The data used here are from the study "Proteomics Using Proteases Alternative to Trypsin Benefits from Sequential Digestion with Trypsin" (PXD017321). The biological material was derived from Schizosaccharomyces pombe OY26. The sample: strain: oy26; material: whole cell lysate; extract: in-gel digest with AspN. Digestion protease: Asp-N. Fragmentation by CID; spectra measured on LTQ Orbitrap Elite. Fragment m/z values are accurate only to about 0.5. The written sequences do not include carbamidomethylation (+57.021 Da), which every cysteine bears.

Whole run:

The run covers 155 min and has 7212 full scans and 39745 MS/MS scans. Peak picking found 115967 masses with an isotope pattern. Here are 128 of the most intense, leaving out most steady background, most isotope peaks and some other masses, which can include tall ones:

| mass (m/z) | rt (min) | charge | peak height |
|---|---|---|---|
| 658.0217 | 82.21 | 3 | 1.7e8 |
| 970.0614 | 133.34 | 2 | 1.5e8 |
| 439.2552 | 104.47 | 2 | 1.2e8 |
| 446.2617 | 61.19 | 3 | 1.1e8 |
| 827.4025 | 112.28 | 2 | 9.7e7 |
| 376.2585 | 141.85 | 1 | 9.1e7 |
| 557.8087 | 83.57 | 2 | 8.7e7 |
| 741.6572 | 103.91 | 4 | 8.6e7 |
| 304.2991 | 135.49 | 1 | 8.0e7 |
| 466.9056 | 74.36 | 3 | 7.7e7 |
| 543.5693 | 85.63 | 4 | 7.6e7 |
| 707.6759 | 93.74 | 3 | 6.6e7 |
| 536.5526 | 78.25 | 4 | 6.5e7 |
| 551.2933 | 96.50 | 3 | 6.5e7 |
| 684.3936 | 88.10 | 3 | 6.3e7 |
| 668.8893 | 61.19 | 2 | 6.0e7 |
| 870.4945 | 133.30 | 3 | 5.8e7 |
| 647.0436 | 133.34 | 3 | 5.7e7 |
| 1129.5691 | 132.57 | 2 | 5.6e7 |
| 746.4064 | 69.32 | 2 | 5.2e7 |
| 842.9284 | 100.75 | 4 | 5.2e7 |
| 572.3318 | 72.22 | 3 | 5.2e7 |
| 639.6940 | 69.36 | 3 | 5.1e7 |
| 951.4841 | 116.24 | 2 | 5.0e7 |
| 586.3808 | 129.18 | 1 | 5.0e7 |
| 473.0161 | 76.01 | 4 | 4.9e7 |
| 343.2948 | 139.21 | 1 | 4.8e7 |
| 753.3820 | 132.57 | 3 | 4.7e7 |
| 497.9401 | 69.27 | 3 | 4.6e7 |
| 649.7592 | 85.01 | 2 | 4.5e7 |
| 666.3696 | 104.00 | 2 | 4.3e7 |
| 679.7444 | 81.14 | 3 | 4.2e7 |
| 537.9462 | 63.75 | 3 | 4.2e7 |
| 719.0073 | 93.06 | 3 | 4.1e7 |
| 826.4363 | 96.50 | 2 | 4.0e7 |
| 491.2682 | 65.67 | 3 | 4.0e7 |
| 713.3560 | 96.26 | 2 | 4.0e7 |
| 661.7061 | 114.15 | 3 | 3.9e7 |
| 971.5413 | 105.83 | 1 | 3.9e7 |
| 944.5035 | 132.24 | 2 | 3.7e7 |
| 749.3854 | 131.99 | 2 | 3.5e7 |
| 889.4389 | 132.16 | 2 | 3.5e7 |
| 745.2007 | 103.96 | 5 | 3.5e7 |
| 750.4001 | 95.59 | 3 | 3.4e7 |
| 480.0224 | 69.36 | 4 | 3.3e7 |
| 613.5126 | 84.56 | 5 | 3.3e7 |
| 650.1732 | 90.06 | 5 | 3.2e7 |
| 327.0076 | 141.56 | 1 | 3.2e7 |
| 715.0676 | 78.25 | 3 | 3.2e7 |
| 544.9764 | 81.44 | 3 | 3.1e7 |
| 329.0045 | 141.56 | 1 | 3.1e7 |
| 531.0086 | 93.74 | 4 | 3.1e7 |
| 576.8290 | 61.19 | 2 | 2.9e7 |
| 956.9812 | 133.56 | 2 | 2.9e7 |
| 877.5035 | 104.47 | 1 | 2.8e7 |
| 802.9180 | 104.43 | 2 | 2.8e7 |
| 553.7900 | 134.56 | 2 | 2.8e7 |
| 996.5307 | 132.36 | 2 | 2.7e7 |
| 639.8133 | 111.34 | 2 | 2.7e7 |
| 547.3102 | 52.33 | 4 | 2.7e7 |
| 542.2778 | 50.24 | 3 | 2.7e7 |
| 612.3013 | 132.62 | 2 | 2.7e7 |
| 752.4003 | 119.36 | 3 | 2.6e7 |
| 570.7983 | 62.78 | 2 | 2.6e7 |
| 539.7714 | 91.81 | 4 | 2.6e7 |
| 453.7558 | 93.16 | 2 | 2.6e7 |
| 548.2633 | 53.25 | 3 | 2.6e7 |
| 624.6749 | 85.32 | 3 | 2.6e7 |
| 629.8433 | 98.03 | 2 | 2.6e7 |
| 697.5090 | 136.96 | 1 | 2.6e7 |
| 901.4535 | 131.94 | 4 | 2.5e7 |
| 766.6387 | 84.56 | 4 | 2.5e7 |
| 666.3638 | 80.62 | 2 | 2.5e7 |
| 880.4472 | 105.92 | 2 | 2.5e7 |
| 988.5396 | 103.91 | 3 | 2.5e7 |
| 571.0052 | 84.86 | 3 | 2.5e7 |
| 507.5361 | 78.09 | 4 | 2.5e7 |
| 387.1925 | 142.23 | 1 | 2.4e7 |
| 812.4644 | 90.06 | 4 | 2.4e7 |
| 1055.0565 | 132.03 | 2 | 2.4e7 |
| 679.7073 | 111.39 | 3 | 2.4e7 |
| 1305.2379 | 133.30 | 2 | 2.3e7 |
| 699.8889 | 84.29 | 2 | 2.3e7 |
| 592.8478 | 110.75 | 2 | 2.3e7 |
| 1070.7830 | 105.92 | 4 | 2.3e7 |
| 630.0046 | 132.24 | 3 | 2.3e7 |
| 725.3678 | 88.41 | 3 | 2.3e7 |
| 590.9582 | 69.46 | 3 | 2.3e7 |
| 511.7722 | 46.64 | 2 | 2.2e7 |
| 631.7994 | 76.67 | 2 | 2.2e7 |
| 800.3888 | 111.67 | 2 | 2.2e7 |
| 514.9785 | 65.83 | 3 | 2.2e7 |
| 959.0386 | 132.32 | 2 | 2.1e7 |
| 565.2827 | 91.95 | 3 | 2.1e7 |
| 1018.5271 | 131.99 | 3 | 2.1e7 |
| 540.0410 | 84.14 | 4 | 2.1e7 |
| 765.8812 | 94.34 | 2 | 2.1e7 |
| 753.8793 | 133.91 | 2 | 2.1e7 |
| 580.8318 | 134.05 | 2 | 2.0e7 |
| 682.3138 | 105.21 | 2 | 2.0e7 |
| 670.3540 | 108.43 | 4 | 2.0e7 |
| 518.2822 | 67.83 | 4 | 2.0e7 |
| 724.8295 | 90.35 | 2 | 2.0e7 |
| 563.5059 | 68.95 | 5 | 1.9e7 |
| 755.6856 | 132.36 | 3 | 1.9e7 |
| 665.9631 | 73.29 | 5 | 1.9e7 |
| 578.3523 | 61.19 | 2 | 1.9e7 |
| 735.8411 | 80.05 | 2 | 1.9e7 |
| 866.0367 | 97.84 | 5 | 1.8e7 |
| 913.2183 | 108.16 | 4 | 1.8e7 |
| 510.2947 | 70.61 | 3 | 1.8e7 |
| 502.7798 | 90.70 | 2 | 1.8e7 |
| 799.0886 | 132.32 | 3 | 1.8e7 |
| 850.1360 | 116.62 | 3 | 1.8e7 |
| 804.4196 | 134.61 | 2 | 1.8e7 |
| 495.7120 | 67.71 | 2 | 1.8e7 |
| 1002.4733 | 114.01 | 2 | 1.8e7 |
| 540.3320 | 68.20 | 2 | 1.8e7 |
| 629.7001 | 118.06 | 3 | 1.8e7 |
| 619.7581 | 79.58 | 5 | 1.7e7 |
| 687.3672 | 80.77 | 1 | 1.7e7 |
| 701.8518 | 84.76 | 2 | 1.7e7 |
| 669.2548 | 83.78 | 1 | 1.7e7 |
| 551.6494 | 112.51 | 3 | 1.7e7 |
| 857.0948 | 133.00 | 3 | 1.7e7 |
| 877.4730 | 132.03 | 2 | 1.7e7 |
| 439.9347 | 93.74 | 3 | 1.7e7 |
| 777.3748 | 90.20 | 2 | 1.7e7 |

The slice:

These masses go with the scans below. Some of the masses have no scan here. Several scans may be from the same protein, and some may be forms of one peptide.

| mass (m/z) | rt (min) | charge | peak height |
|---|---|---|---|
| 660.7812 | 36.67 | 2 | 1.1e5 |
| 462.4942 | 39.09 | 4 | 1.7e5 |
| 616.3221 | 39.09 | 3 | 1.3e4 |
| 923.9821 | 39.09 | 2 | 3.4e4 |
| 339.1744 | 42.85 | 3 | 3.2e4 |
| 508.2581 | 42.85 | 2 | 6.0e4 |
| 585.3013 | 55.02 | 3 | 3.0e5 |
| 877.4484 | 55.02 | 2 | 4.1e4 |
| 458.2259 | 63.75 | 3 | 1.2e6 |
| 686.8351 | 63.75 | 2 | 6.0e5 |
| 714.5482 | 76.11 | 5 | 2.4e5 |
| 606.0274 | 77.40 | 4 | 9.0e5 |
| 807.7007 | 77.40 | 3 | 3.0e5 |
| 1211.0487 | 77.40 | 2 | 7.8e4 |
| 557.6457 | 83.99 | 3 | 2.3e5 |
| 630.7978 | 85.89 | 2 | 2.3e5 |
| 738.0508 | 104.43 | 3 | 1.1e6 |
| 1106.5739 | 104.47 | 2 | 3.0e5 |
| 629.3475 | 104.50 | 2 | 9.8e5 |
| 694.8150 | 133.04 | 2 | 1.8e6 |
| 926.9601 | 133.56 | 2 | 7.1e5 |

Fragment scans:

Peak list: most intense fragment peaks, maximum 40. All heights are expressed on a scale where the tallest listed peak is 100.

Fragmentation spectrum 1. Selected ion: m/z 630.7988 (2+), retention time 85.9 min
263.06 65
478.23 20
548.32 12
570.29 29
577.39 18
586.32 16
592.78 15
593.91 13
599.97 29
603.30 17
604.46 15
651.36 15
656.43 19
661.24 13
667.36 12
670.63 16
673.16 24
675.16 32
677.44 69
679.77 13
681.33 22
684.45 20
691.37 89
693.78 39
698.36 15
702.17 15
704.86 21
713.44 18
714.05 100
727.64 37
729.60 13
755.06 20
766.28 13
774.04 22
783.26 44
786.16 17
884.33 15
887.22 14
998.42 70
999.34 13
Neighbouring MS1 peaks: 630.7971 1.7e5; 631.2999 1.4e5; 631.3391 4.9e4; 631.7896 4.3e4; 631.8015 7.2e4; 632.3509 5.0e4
Peak assignments: {"y(2)": 263.06, "y(4)": 478.23, "b(4)": 570.29, "y(5)": 577.39, "b(5)-NH3": 667.36, "b(5)": 684.45, "y(6)": 691.37, "b(6)-NH3": 766.28, "b(6)": 783.26, "b(7)": 884.33, "b(8)": 998.42, "b(8) 13C": 999.34}
Proposed peptide: DKYYNVTNPF
Confidence in the match: very strong, 99%
Alternatives: nothing close
Protein: Ribonucleoside-diphosphate reductase small chain (suc22, P36603)

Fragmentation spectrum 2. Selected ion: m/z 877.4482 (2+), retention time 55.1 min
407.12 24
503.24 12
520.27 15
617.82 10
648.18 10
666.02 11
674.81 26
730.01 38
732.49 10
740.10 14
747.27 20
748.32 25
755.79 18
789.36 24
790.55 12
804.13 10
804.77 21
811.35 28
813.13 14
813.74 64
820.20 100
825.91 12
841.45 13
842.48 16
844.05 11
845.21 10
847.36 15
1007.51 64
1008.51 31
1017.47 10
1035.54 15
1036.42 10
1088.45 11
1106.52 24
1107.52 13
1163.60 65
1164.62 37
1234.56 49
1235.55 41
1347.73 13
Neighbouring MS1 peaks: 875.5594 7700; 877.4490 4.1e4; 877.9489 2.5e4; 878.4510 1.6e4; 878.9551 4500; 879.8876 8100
Peak assignments: {"b(3)": 407.12, "y(4)": 503.24, "b(4)": 520.27, "y(12)²⁺": 617.82, "b(6)": 648.18, "y(13)²⁺": 674.81, "y(6)": 732.49, "b(7)": 747.27, "y(7)": 789.36, "y(7) 13C": 790.55, "y(15)²⁺": 820.20, "y(9)": 1007.51, "y(9) 13C": 1008.51, "y(10)": 1106.52, "y(10) 13C": 1107.52, "y(11)": 1163.60, "y(11) 13C": 1164.62, "y(12)": 1234.56, "y(12) 13C": 1235.55, "y(13)": 1347.73}
Proposed peptide: DYQIAGVMSGTKRAEK
Confidence in the match: very strong, 99%
Alternatives: nothing close
Protein: Ribonucleoside-diphosphate reductase small chain (suc22, P36603)

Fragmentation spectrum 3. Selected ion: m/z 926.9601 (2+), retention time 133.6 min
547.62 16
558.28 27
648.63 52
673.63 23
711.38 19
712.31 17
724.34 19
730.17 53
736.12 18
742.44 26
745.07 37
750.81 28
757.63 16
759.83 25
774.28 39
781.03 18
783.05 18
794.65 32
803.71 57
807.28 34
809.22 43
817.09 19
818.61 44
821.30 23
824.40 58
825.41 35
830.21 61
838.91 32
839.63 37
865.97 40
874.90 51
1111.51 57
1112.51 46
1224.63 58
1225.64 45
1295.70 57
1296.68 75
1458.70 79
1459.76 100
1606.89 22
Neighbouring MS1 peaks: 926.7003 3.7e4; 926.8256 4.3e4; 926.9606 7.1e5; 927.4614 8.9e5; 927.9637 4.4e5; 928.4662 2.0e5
Peak assignments: {"y(5)": 558.28, "b(5)": 711.38, "y(7)-H2O": 724.34, "y(7)": 742.44, "b(6)-NH3": 807.28, "b(6)": 824.40, "b(6) 13C": 825.41, "b(14)²⁺": 838.91, "b(9)": 1111.51, "b(9) 13C": 1112.51, "b(10)": 1224.63, "b(10) 13C": 1225.64, "b(11)": 1295.70, "b(12)": 1458.70}
Proposed peptide: DERYFISTVLAYFAAS
Confidence in the match: very strong, 99%
Alternatives: nothing close
Protein: Ribonucleoside-diphosphate reductase small chain (suc22, P36603)

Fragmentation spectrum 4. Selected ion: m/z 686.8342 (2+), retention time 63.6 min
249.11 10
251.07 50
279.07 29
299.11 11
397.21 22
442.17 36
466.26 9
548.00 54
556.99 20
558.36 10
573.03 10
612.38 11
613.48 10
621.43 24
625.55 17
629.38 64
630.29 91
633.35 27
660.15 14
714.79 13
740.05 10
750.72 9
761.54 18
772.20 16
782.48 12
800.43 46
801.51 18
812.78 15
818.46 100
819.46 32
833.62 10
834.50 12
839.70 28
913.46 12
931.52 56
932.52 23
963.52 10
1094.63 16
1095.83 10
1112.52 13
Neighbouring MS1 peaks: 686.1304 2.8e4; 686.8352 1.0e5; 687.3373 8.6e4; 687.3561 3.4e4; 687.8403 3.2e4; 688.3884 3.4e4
Peak assignments: {"a(2)": 251.07, "b(2)": 279.07, "b(3)": 442.17, "y(8)²⁺": 466.26, "y(9)²⁺": 548.00, "b(9)²⁺": 556.99, "b(5)": 612.38, "b(10)²⁺": 621.43, "y(10)²⁺": 629.38, "y(5)": 633.35, "y(6)": 761.54, "y(7)": 818.46, "y(7) 13C": 819.46, "y(8)": 931.52, "y(8) 13C": 932.52, "y(9)": 1094.63, "b(9)": 1112.52}
Proposed peptide: DYYLGKKEDEL
Confidence in the match: very strong, 99%
Alternatives: nothing close
Protein: Ribonucleoside-diphosphate reductase small chain (suc22, P36603)

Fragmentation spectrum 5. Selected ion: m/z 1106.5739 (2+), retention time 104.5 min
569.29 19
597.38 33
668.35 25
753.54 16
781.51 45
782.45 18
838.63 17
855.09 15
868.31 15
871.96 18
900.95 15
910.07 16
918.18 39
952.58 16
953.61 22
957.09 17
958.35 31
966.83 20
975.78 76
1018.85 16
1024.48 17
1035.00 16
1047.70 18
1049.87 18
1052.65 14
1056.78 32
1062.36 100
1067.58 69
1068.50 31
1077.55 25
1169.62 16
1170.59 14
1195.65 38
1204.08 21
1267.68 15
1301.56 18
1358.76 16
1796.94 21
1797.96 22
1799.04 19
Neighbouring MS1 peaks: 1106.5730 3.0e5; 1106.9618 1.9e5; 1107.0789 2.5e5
Peak assignments: {"a(5)": 569.29, "b(5)": 597.38, "b(6)": 668.35, "a(7)": 753.54, "b(7)": 781.51, "b(7) 13C": 782.45, "b(8)": 838.63, "b(9)": 952.58, "b(17)²⁺": 975.78, "b(10)": 1067.58, "b(10) 13C": 1068.50, "b(11)": 1195.65, "b(12)": 1358.76}
Proposed peptide: DRLLVALGNDKYYNVTNPF
Confidence in the match: very strong, 99%
Alternatives: nothing close
Protein: Ribonucleoside-diphosphate reductase small chain (suc22, P36603)

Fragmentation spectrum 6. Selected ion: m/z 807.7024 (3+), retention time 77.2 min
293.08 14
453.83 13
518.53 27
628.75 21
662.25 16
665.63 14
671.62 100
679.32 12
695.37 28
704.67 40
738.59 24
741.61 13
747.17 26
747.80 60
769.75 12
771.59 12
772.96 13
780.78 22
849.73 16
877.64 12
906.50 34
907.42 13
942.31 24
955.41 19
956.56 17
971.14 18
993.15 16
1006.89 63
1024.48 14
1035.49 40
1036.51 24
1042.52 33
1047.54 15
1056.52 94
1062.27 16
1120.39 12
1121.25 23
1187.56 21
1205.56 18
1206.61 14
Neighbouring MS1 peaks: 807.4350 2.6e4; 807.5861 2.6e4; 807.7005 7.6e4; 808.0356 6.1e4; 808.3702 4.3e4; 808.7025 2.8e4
Peak assignments: {"y(2)-H2O": 293.08, "b(17)³⁺": 671.62, "b(6)": 679.32, "b(18)³⁺": 704.67, "b(19)³⁺": 747.80, "b(13)-H2O²⁺": 771.59, "b(13)²⁺": 780.78, "b(15)²⁺": 877.64, "b(16)²⁺": 942.31, "b(8)": 955.41, "y(16)²⁺": 993.15, "b(17)²⁺": 1006.89, "b(9)-H2O": 1024.48, "b(9)": 1042.52, "b(19)²⁺": 1120.39, "b(10)-H2O": 1187.56, "b(10)": 1205.56, "b(10) 13C": 1206.61}
Proposed peptide: GLEHLEEFSYPKEHGEEVEY
Confidence in the match: very strong, 99%
Alternatives: nothing close
Protein: Ribonucleoside-diphosphate reductase small chain (suc22, P36603)

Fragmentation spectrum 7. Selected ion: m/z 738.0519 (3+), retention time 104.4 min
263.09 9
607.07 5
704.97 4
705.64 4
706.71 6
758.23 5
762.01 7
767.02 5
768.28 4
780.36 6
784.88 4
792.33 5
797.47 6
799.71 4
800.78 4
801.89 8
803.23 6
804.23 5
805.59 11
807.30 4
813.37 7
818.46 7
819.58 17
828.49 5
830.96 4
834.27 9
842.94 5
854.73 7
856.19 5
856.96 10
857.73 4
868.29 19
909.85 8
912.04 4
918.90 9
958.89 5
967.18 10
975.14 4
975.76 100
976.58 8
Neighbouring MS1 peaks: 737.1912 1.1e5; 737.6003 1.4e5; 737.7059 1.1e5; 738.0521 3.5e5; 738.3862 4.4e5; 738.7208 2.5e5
Peak assignments: {"y(2)": 263.09, "b(14)²⁺": 818.46, "b(15)²⁺": 868.29, "b(16)-H2O²⁺ or b(16)-NH3²⁺": 909.85, "b(16)²⁺": 918.90, "b(17)²⁺": 975.76}
Proposed peptide: DRLLVALGNDKYYNVTNPF
Confidence in the match: strong, 90%
Alternatives: nothing close
Protein: Ribonucleoside-diphosphate reductase small chain (suc22, P36603)

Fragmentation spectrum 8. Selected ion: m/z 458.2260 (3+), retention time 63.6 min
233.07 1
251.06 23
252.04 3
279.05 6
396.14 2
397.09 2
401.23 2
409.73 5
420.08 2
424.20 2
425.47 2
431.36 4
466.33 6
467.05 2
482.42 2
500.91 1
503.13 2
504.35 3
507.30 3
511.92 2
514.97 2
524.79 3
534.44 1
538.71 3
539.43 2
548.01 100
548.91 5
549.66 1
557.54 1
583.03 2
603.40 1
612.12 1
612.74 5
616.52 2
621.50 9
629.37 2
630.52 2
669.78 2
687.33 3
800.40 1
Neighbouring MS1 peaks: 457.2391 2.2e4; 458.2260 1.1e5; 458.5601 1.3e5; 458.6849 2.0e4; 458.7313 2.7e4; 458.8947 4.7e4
The same neutral mass as scan 4, at another charge and at about the same time. Recurring here: scan 4's b(2), b(10)²⁺, y(8)²⁺, y(9)²⁺ and y(10)²⁺.
Peak assignments: {"a(2)": 251.06, "b(2)": 279.05, "y(7)²⁺": 409.73, "y(8)²⁺": 466.33, "y(9)²⁺": 548.01, "b(10)²⁺": 621.50, "y(10)²⁺": 629.37}
Proposed peptide: DYYLGKKEDEL
Confidence in the match: very strong, 99%
Alternatives: nothing close
Protein: Ribonucleoside-diphosphate reductase small chain (suc22, P36603)

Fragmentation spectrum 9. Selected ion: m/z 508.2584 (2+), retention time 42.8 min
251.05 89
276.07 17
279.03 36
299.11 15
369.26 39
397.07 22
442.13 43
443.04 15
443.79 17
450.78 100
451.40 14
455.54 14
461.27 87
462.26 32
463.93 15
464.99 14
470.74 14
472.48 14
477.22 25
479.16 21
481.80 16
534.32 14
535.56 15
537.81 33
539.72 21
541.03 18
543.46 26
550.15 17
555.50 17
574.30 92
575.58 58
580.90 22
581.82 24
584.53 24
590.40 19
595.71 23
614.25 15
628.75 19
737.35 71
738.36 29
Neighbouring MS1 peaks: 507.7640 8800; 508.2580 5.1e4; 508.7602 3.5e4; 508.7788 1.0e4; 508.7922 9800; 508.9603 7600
Against scan 4, this peptide measures about 357.15 Da lighter. Recurring here: that scan's b(2) and b(3). Moved by the same mass, divided by the ion's charge: scan 4's y(5) to 276.07 (y(2) here), y(7) to 461.27 (y(4) here), y(8) to 574.30 (y(5) here), y(9) to 737.35 (y(6) here), y(9)²⁺ to 369.26 (y(6)²⁺ here).
Peak assignments: {"a(2)": 251.05, "y(2)": 276.07, "b(2)": 279.03, "y(6)²⁺": 369.26, "b(3)": 442.13, "b(3) 13C": 443.04, "y(7)²⁺": 450.78, "y(4)": 461.27, "y(4) 13C": 462.26, "y(5)": 574.30, "y(6)": 737.35, "y(6) 13C": 738.36}
Proposed peptide: DYYLGKKE
Confidence in the match: very strong, 99%
Alternatives: nothing close
Protein: Ribonucleoside-diphosphate reductase small chain (suc22, P36603)

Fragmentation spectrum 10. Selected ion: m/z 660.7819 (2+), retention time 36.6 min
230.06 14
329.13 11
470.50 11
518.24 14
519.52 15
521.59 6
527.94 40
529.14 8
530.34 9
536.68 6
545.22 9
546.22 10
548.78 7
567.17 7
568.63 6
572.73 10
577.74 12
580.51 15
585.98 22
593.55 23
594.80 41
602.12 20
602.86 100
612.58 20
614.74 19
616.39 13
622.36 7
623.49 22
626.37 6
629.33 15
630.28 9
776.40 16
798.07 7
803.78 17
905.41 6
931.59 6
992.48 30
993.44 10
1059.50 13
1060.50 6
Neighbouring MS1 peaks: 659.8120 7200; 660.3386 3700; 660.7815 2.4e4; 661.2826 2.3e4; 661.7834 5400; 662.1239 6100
Peak assignments: {"b(2)": 230.06, "b(3)": 329.13, "y(5)": 518.24, "b(9)²⁺": 530.34, "b(5)": 545.22, "y(10)²⁺": 546.22, "b(10)²⁺": 594.80, "b(11)²⁺": 623.49, "y(6)-H2O": 629.33, "y(7)": 776.40, "y(8)": 905.41, "b(8)": 931.59, "y(9)": 992.48, "y(9) 13C": 993.44, "b(9)": 1059.50, "b(9) 13C": 1060.50}
Proposed peptide: DNVSEEEKQEGG
Confidence in the match: very strong, 99%
Alternatives: nothing close
Protein: Ribonucleoside-diphosphate reductase small chain (suc22, P36603)

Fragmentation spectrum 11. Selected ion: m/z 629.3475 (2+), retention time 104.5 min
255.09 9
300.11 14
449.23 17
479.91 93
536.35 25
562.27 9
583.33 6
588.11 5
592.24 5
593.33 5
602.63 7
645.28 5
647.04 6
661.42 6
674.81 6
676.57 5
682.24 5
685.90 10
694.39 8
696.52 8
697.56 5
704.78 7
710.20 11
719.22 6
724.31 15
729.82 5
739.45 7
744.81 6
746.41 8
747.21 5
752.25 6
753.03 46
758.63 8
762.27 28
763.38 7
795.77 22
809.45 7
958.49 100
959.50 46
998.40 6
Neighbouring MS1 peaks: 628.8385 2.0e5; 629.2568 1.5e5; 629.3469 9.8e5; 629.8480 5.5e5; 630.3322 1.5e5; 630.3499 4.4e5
Peak assignments: {"b(3)": 300.11, "y(4)": 449.23, "y(9)²⁺": 479.91, "y(10)²⁺": 536.35, "y(5)": 562.27, "b(6)": 583.33, "b(7)": 696.52, "y(7)": 762.27, "y(7) 13C": 763.38, "b(8)": 809.45, "y(9)": 958.49, "y(9) 13C": 959.50}
Proposed peptide: DALPVSLLGMNK
Confidence in the match: very strong, 99%
Alternatives: nothing close
Protein: Ribonucleoside-diphosphate reductase small chain (suc22, P36603)

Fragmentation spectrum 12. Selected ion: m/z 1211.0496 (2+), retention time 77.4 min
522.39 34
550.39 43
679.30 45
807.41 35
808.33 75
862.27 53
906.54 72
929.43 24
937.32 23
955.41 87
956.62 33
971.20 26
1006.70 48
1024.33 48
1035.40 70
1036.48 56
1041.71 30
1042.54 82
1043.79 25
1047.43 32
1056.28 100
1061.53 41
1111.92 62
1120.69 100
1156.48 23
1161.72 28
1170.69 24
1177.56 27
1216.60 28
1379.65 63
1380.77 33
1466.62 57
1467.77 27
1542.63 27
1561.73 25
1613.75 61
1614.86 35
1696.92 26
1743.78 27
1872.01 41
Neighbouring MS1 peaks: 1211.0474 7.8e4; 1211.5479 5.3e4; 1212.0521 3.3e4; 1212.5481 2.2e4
Same neutral mass as scan 6, at another charge and at about the same time. Recurring here: scan 6's b(6), b(8), b(9), b(17)²⁺ and b(19)²⁺.
Peak assignments: {"b(5)": 550.39, "b(6)": 679.30, "y(13)²⁺": 807.41, "b(7)": 808.33, "y(7)": 862.27, "b(8)-H2O": 937.32, "b(8)": 955.41, "b(17)²⁺": 1006.70, "b(9)-H2O": 1024.33, "b(9)": 1042.54, "b(18)²⁺": 1056.28, "y(17)²⁺": 1061.53, "b(19)²⁺": 1120.69, "a(10)": 1177.56, "y(10)": 1216.60, "y(11)": 1379.65, "y(11) 13C": 1380.77, "y(12)": 1466.62, "y(12) 13C": 1467.77, "b(13)-NH3": 1542.63, "y(13)": 1613.75, "y(13) 13C": 1614.86, "b(14)": 1696.92, "y(15)": 1872.01}
Proposed peptide: GLEHLEEFSYPKEHGEEVEY
Confidence in the match: very strong, 99%
Alternatives: nothing close
Protein: Ribonucleoside-diphosphate reductase small chain (suc22, P36603)

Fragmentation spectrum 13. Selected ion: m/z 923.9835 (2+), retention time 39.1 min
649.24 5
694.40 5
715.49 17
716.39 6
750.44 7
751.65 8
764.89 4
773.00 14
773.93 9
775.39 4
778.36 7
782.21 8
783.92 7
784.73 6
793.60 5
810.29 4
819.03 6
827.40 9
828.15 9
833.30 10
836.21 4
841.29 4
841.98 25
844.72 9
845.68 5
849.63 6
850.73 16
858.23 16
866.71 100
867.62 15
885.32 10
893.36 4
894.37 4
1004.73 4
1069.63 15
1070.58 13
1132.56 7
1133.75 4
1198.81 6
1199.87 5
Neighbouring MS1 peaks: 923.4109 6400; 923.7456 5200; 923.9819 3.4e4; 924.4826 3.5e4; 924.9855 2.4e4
Peak assignments: {"b(5)": 649.24, "y(5)": 715.49, "y(5) 13C": 716.39, "a(6)": 750.44, "b(12)²⁺": 773.00, "b(6)": 778.36, "y(6)-NH3": 827.40, "y(6)": 844.72, "y(6) 13C": 845.68, "y(13)²⁺": 866.71, "y(8)": 1069.63, "b(9)": 1132.56, "b(9) 13C": 1133.75, "y(9)": 1198.81, "y(9) 13C": 1199.87}
Proposed peptide: DTYIREPKEKQRHF
Confidence in the match: very strong, 99%
Alternatives: nothing close
Protein: Ribonucleoside-diphosphate reductase small chain (suc22, P36603)

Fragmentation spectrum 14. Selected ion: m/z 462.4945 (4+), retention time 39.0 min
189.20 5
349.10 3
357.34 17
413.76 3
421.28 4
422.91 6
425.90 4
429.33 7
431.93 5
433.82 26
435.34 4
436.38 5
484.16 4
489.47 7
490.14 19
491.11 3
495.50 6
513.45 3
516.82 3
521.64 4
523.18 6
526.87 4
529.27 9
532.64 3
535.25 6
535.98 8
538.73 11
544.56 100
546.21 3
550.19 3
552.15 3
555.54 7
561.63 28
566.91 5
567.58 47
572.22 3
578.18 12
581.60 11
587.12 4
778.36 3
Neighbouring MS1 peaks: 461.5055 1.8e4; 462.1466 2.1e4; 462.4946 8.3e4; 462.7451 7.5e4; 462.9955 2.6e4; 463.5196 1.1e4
Peak assignments: {"y(8)³⁺": 357.34, "y(11)³⁺": 490.14, "y(8)²⁺": 535.25, "y(12)³⁺": 544.56, "b(13)³⁺": 561.63, "b(9)²⁺": 566.91, "y(13)³⁺": 578.18, "b(6)": 778.36}
Proposed peptide: DTYIREPKEKQRHF
Confidence in the match: very strong, 99%
Alternatives: nothing close
Protein: Ribonucleoside-diphosphate reductase small chain (suc22, P36603)

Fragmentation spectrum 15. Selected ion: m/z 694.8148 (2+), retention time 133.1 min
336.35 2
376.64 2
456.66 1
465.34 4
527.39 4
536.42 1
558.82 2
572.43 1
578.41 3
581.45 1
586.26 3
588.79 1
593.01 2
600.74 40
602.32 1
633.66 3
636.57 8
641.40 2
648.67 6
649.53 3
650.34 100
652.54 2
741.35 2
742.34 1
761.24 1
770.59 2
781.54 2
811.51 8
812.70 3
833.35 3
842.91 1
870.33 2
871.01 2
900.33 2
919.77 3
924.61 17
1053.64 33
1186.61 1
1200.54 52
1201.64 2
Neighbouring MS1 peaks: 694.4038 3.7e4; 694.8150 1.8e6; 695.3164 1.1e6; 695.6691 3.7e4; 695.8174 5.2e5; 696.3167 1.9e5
Peak assignments: {"y(3)": 336.35, "y(4)": 465.34, "y(5)": 578.41, "y(6)": 741.35, "y(6) 13C": 742.34, "b(6)": 811.51, "b(6) 13C": 812.70, "b(7)": 924.61, "b(8)": 1053.64, "b(9)": 1200.54, "b(9) 13C": 1201.64}
Proposed peptide: DLMCQYIEFVA
Confidence in the match: very strong, 99%
Alternatives: nothing close
Protein: Ribonucleoside-diphosphate reductase small chain (suc22, P36603)

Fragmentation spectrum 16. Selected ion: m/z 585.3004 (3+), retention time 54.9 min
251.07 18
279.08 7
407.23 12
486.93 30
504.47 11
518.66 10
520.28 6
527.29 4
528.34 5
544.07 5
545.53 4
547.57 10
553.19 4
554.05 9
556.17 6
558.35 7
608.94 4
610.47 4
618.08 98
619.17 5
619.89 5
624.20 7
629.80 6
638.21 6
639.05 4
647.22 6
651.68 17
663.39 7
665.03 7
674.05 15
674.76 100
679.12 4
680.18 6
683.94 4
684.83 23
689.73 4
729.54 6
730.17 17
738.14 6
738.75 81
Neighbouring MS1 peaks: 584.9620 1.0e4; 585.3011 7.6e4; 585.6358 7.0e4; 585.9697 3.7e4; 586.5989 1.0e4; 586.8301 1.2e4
The same neutral mass as scan 2, in a different charge state and at about the same time. Recurring here: that scan's b(3), b(4), y(12)²⁺ and y(13)²⁺.
Peak assignments: {"a(2)": 251.07, "b(2)": 279.08, "b(3)": 407.23, "y(9)²⁺": 504.47, "b(4)": 520.28, "y(10)²⁺": 554.05, "y(12)²⁺": 618.08, "y(13)²⁺": 674.76, "y(14)²⁺": 738.75}
Proposed peptide: DYQIAGVMSGTKRAEK
Confidence in the match: strong, 90%
Alternatives: nothing close
Protein: Ribonucleoside-diphosphate reductase small chain (suc22, P36603)

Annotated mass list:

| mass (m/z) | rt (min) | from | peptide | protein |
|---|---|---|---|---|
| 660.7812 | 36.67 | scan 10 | DNVSEEEKQEGG | suc22 |
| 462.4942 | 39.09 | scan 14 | DTYIREPKEKQRHF | suc22 |
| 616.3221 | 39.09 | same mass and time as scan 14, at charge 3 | DTYIREPKEKQRHF | suc22 |
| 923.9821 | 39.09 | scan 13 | DTYIREPKEKQRHF | suc22 |
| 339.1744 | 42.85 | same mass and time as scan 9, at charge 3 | DYYLGKKE | suc22 |
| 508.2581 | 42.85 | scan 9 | DYYLGKKE | suc22 |
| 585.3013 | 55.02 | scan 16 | DYQIAGVMSGTKRAEK | suc22 |
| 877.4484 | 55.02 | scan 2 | DYQIAGVMSGTKRAEK | suc22 |
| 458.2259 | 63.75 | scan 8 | DYYLGKKEDEL | suc22 |
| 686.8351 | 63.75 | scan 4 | DYYLGKKEDEL | suc22 |
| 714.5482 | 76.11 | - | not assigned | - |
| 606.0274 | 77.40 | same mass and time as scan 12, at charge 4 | GLEHLEEFSYPKEHGEEVEY | suc22 |
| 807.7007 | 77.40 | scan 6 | GLEHLEEFSYPKEHGEEVEY | suc22 |
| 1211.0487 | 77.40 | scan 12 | GLEHLEEFSYPKEHGEEVEY | suc22 |
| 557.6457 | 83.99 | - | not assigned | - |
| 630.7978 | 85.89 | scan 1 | DKYYNVTNPF | suc22 |
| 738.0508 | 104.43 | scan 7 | DRLLVALGNDKYYNVTNPF | suc22 |
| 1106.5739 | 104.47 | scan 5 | DRLLVALGNDKYYNVTNPF | suc22 |
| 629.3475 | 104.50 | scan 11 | DALPVSLLGMNK | suc22 |
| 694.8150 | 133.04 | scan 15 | DLMCQYIEFVA | suc22 |
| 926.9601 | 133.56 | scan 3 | DERYFISTVLAYFAAS | suc22 |

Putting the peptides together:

- Scans 1, 2, 3, 4, 5, 6, 7, 8, 9, 10, 11, 12, 13, 14, 15 and 16: 11 peptides of Ribonucleoside-diphosphate reductase small chain (suc22, P36603). These scans cover residues 2-21, 42-64, 119-134, 178-191, 303-344 and 365-380 of its 391 residues.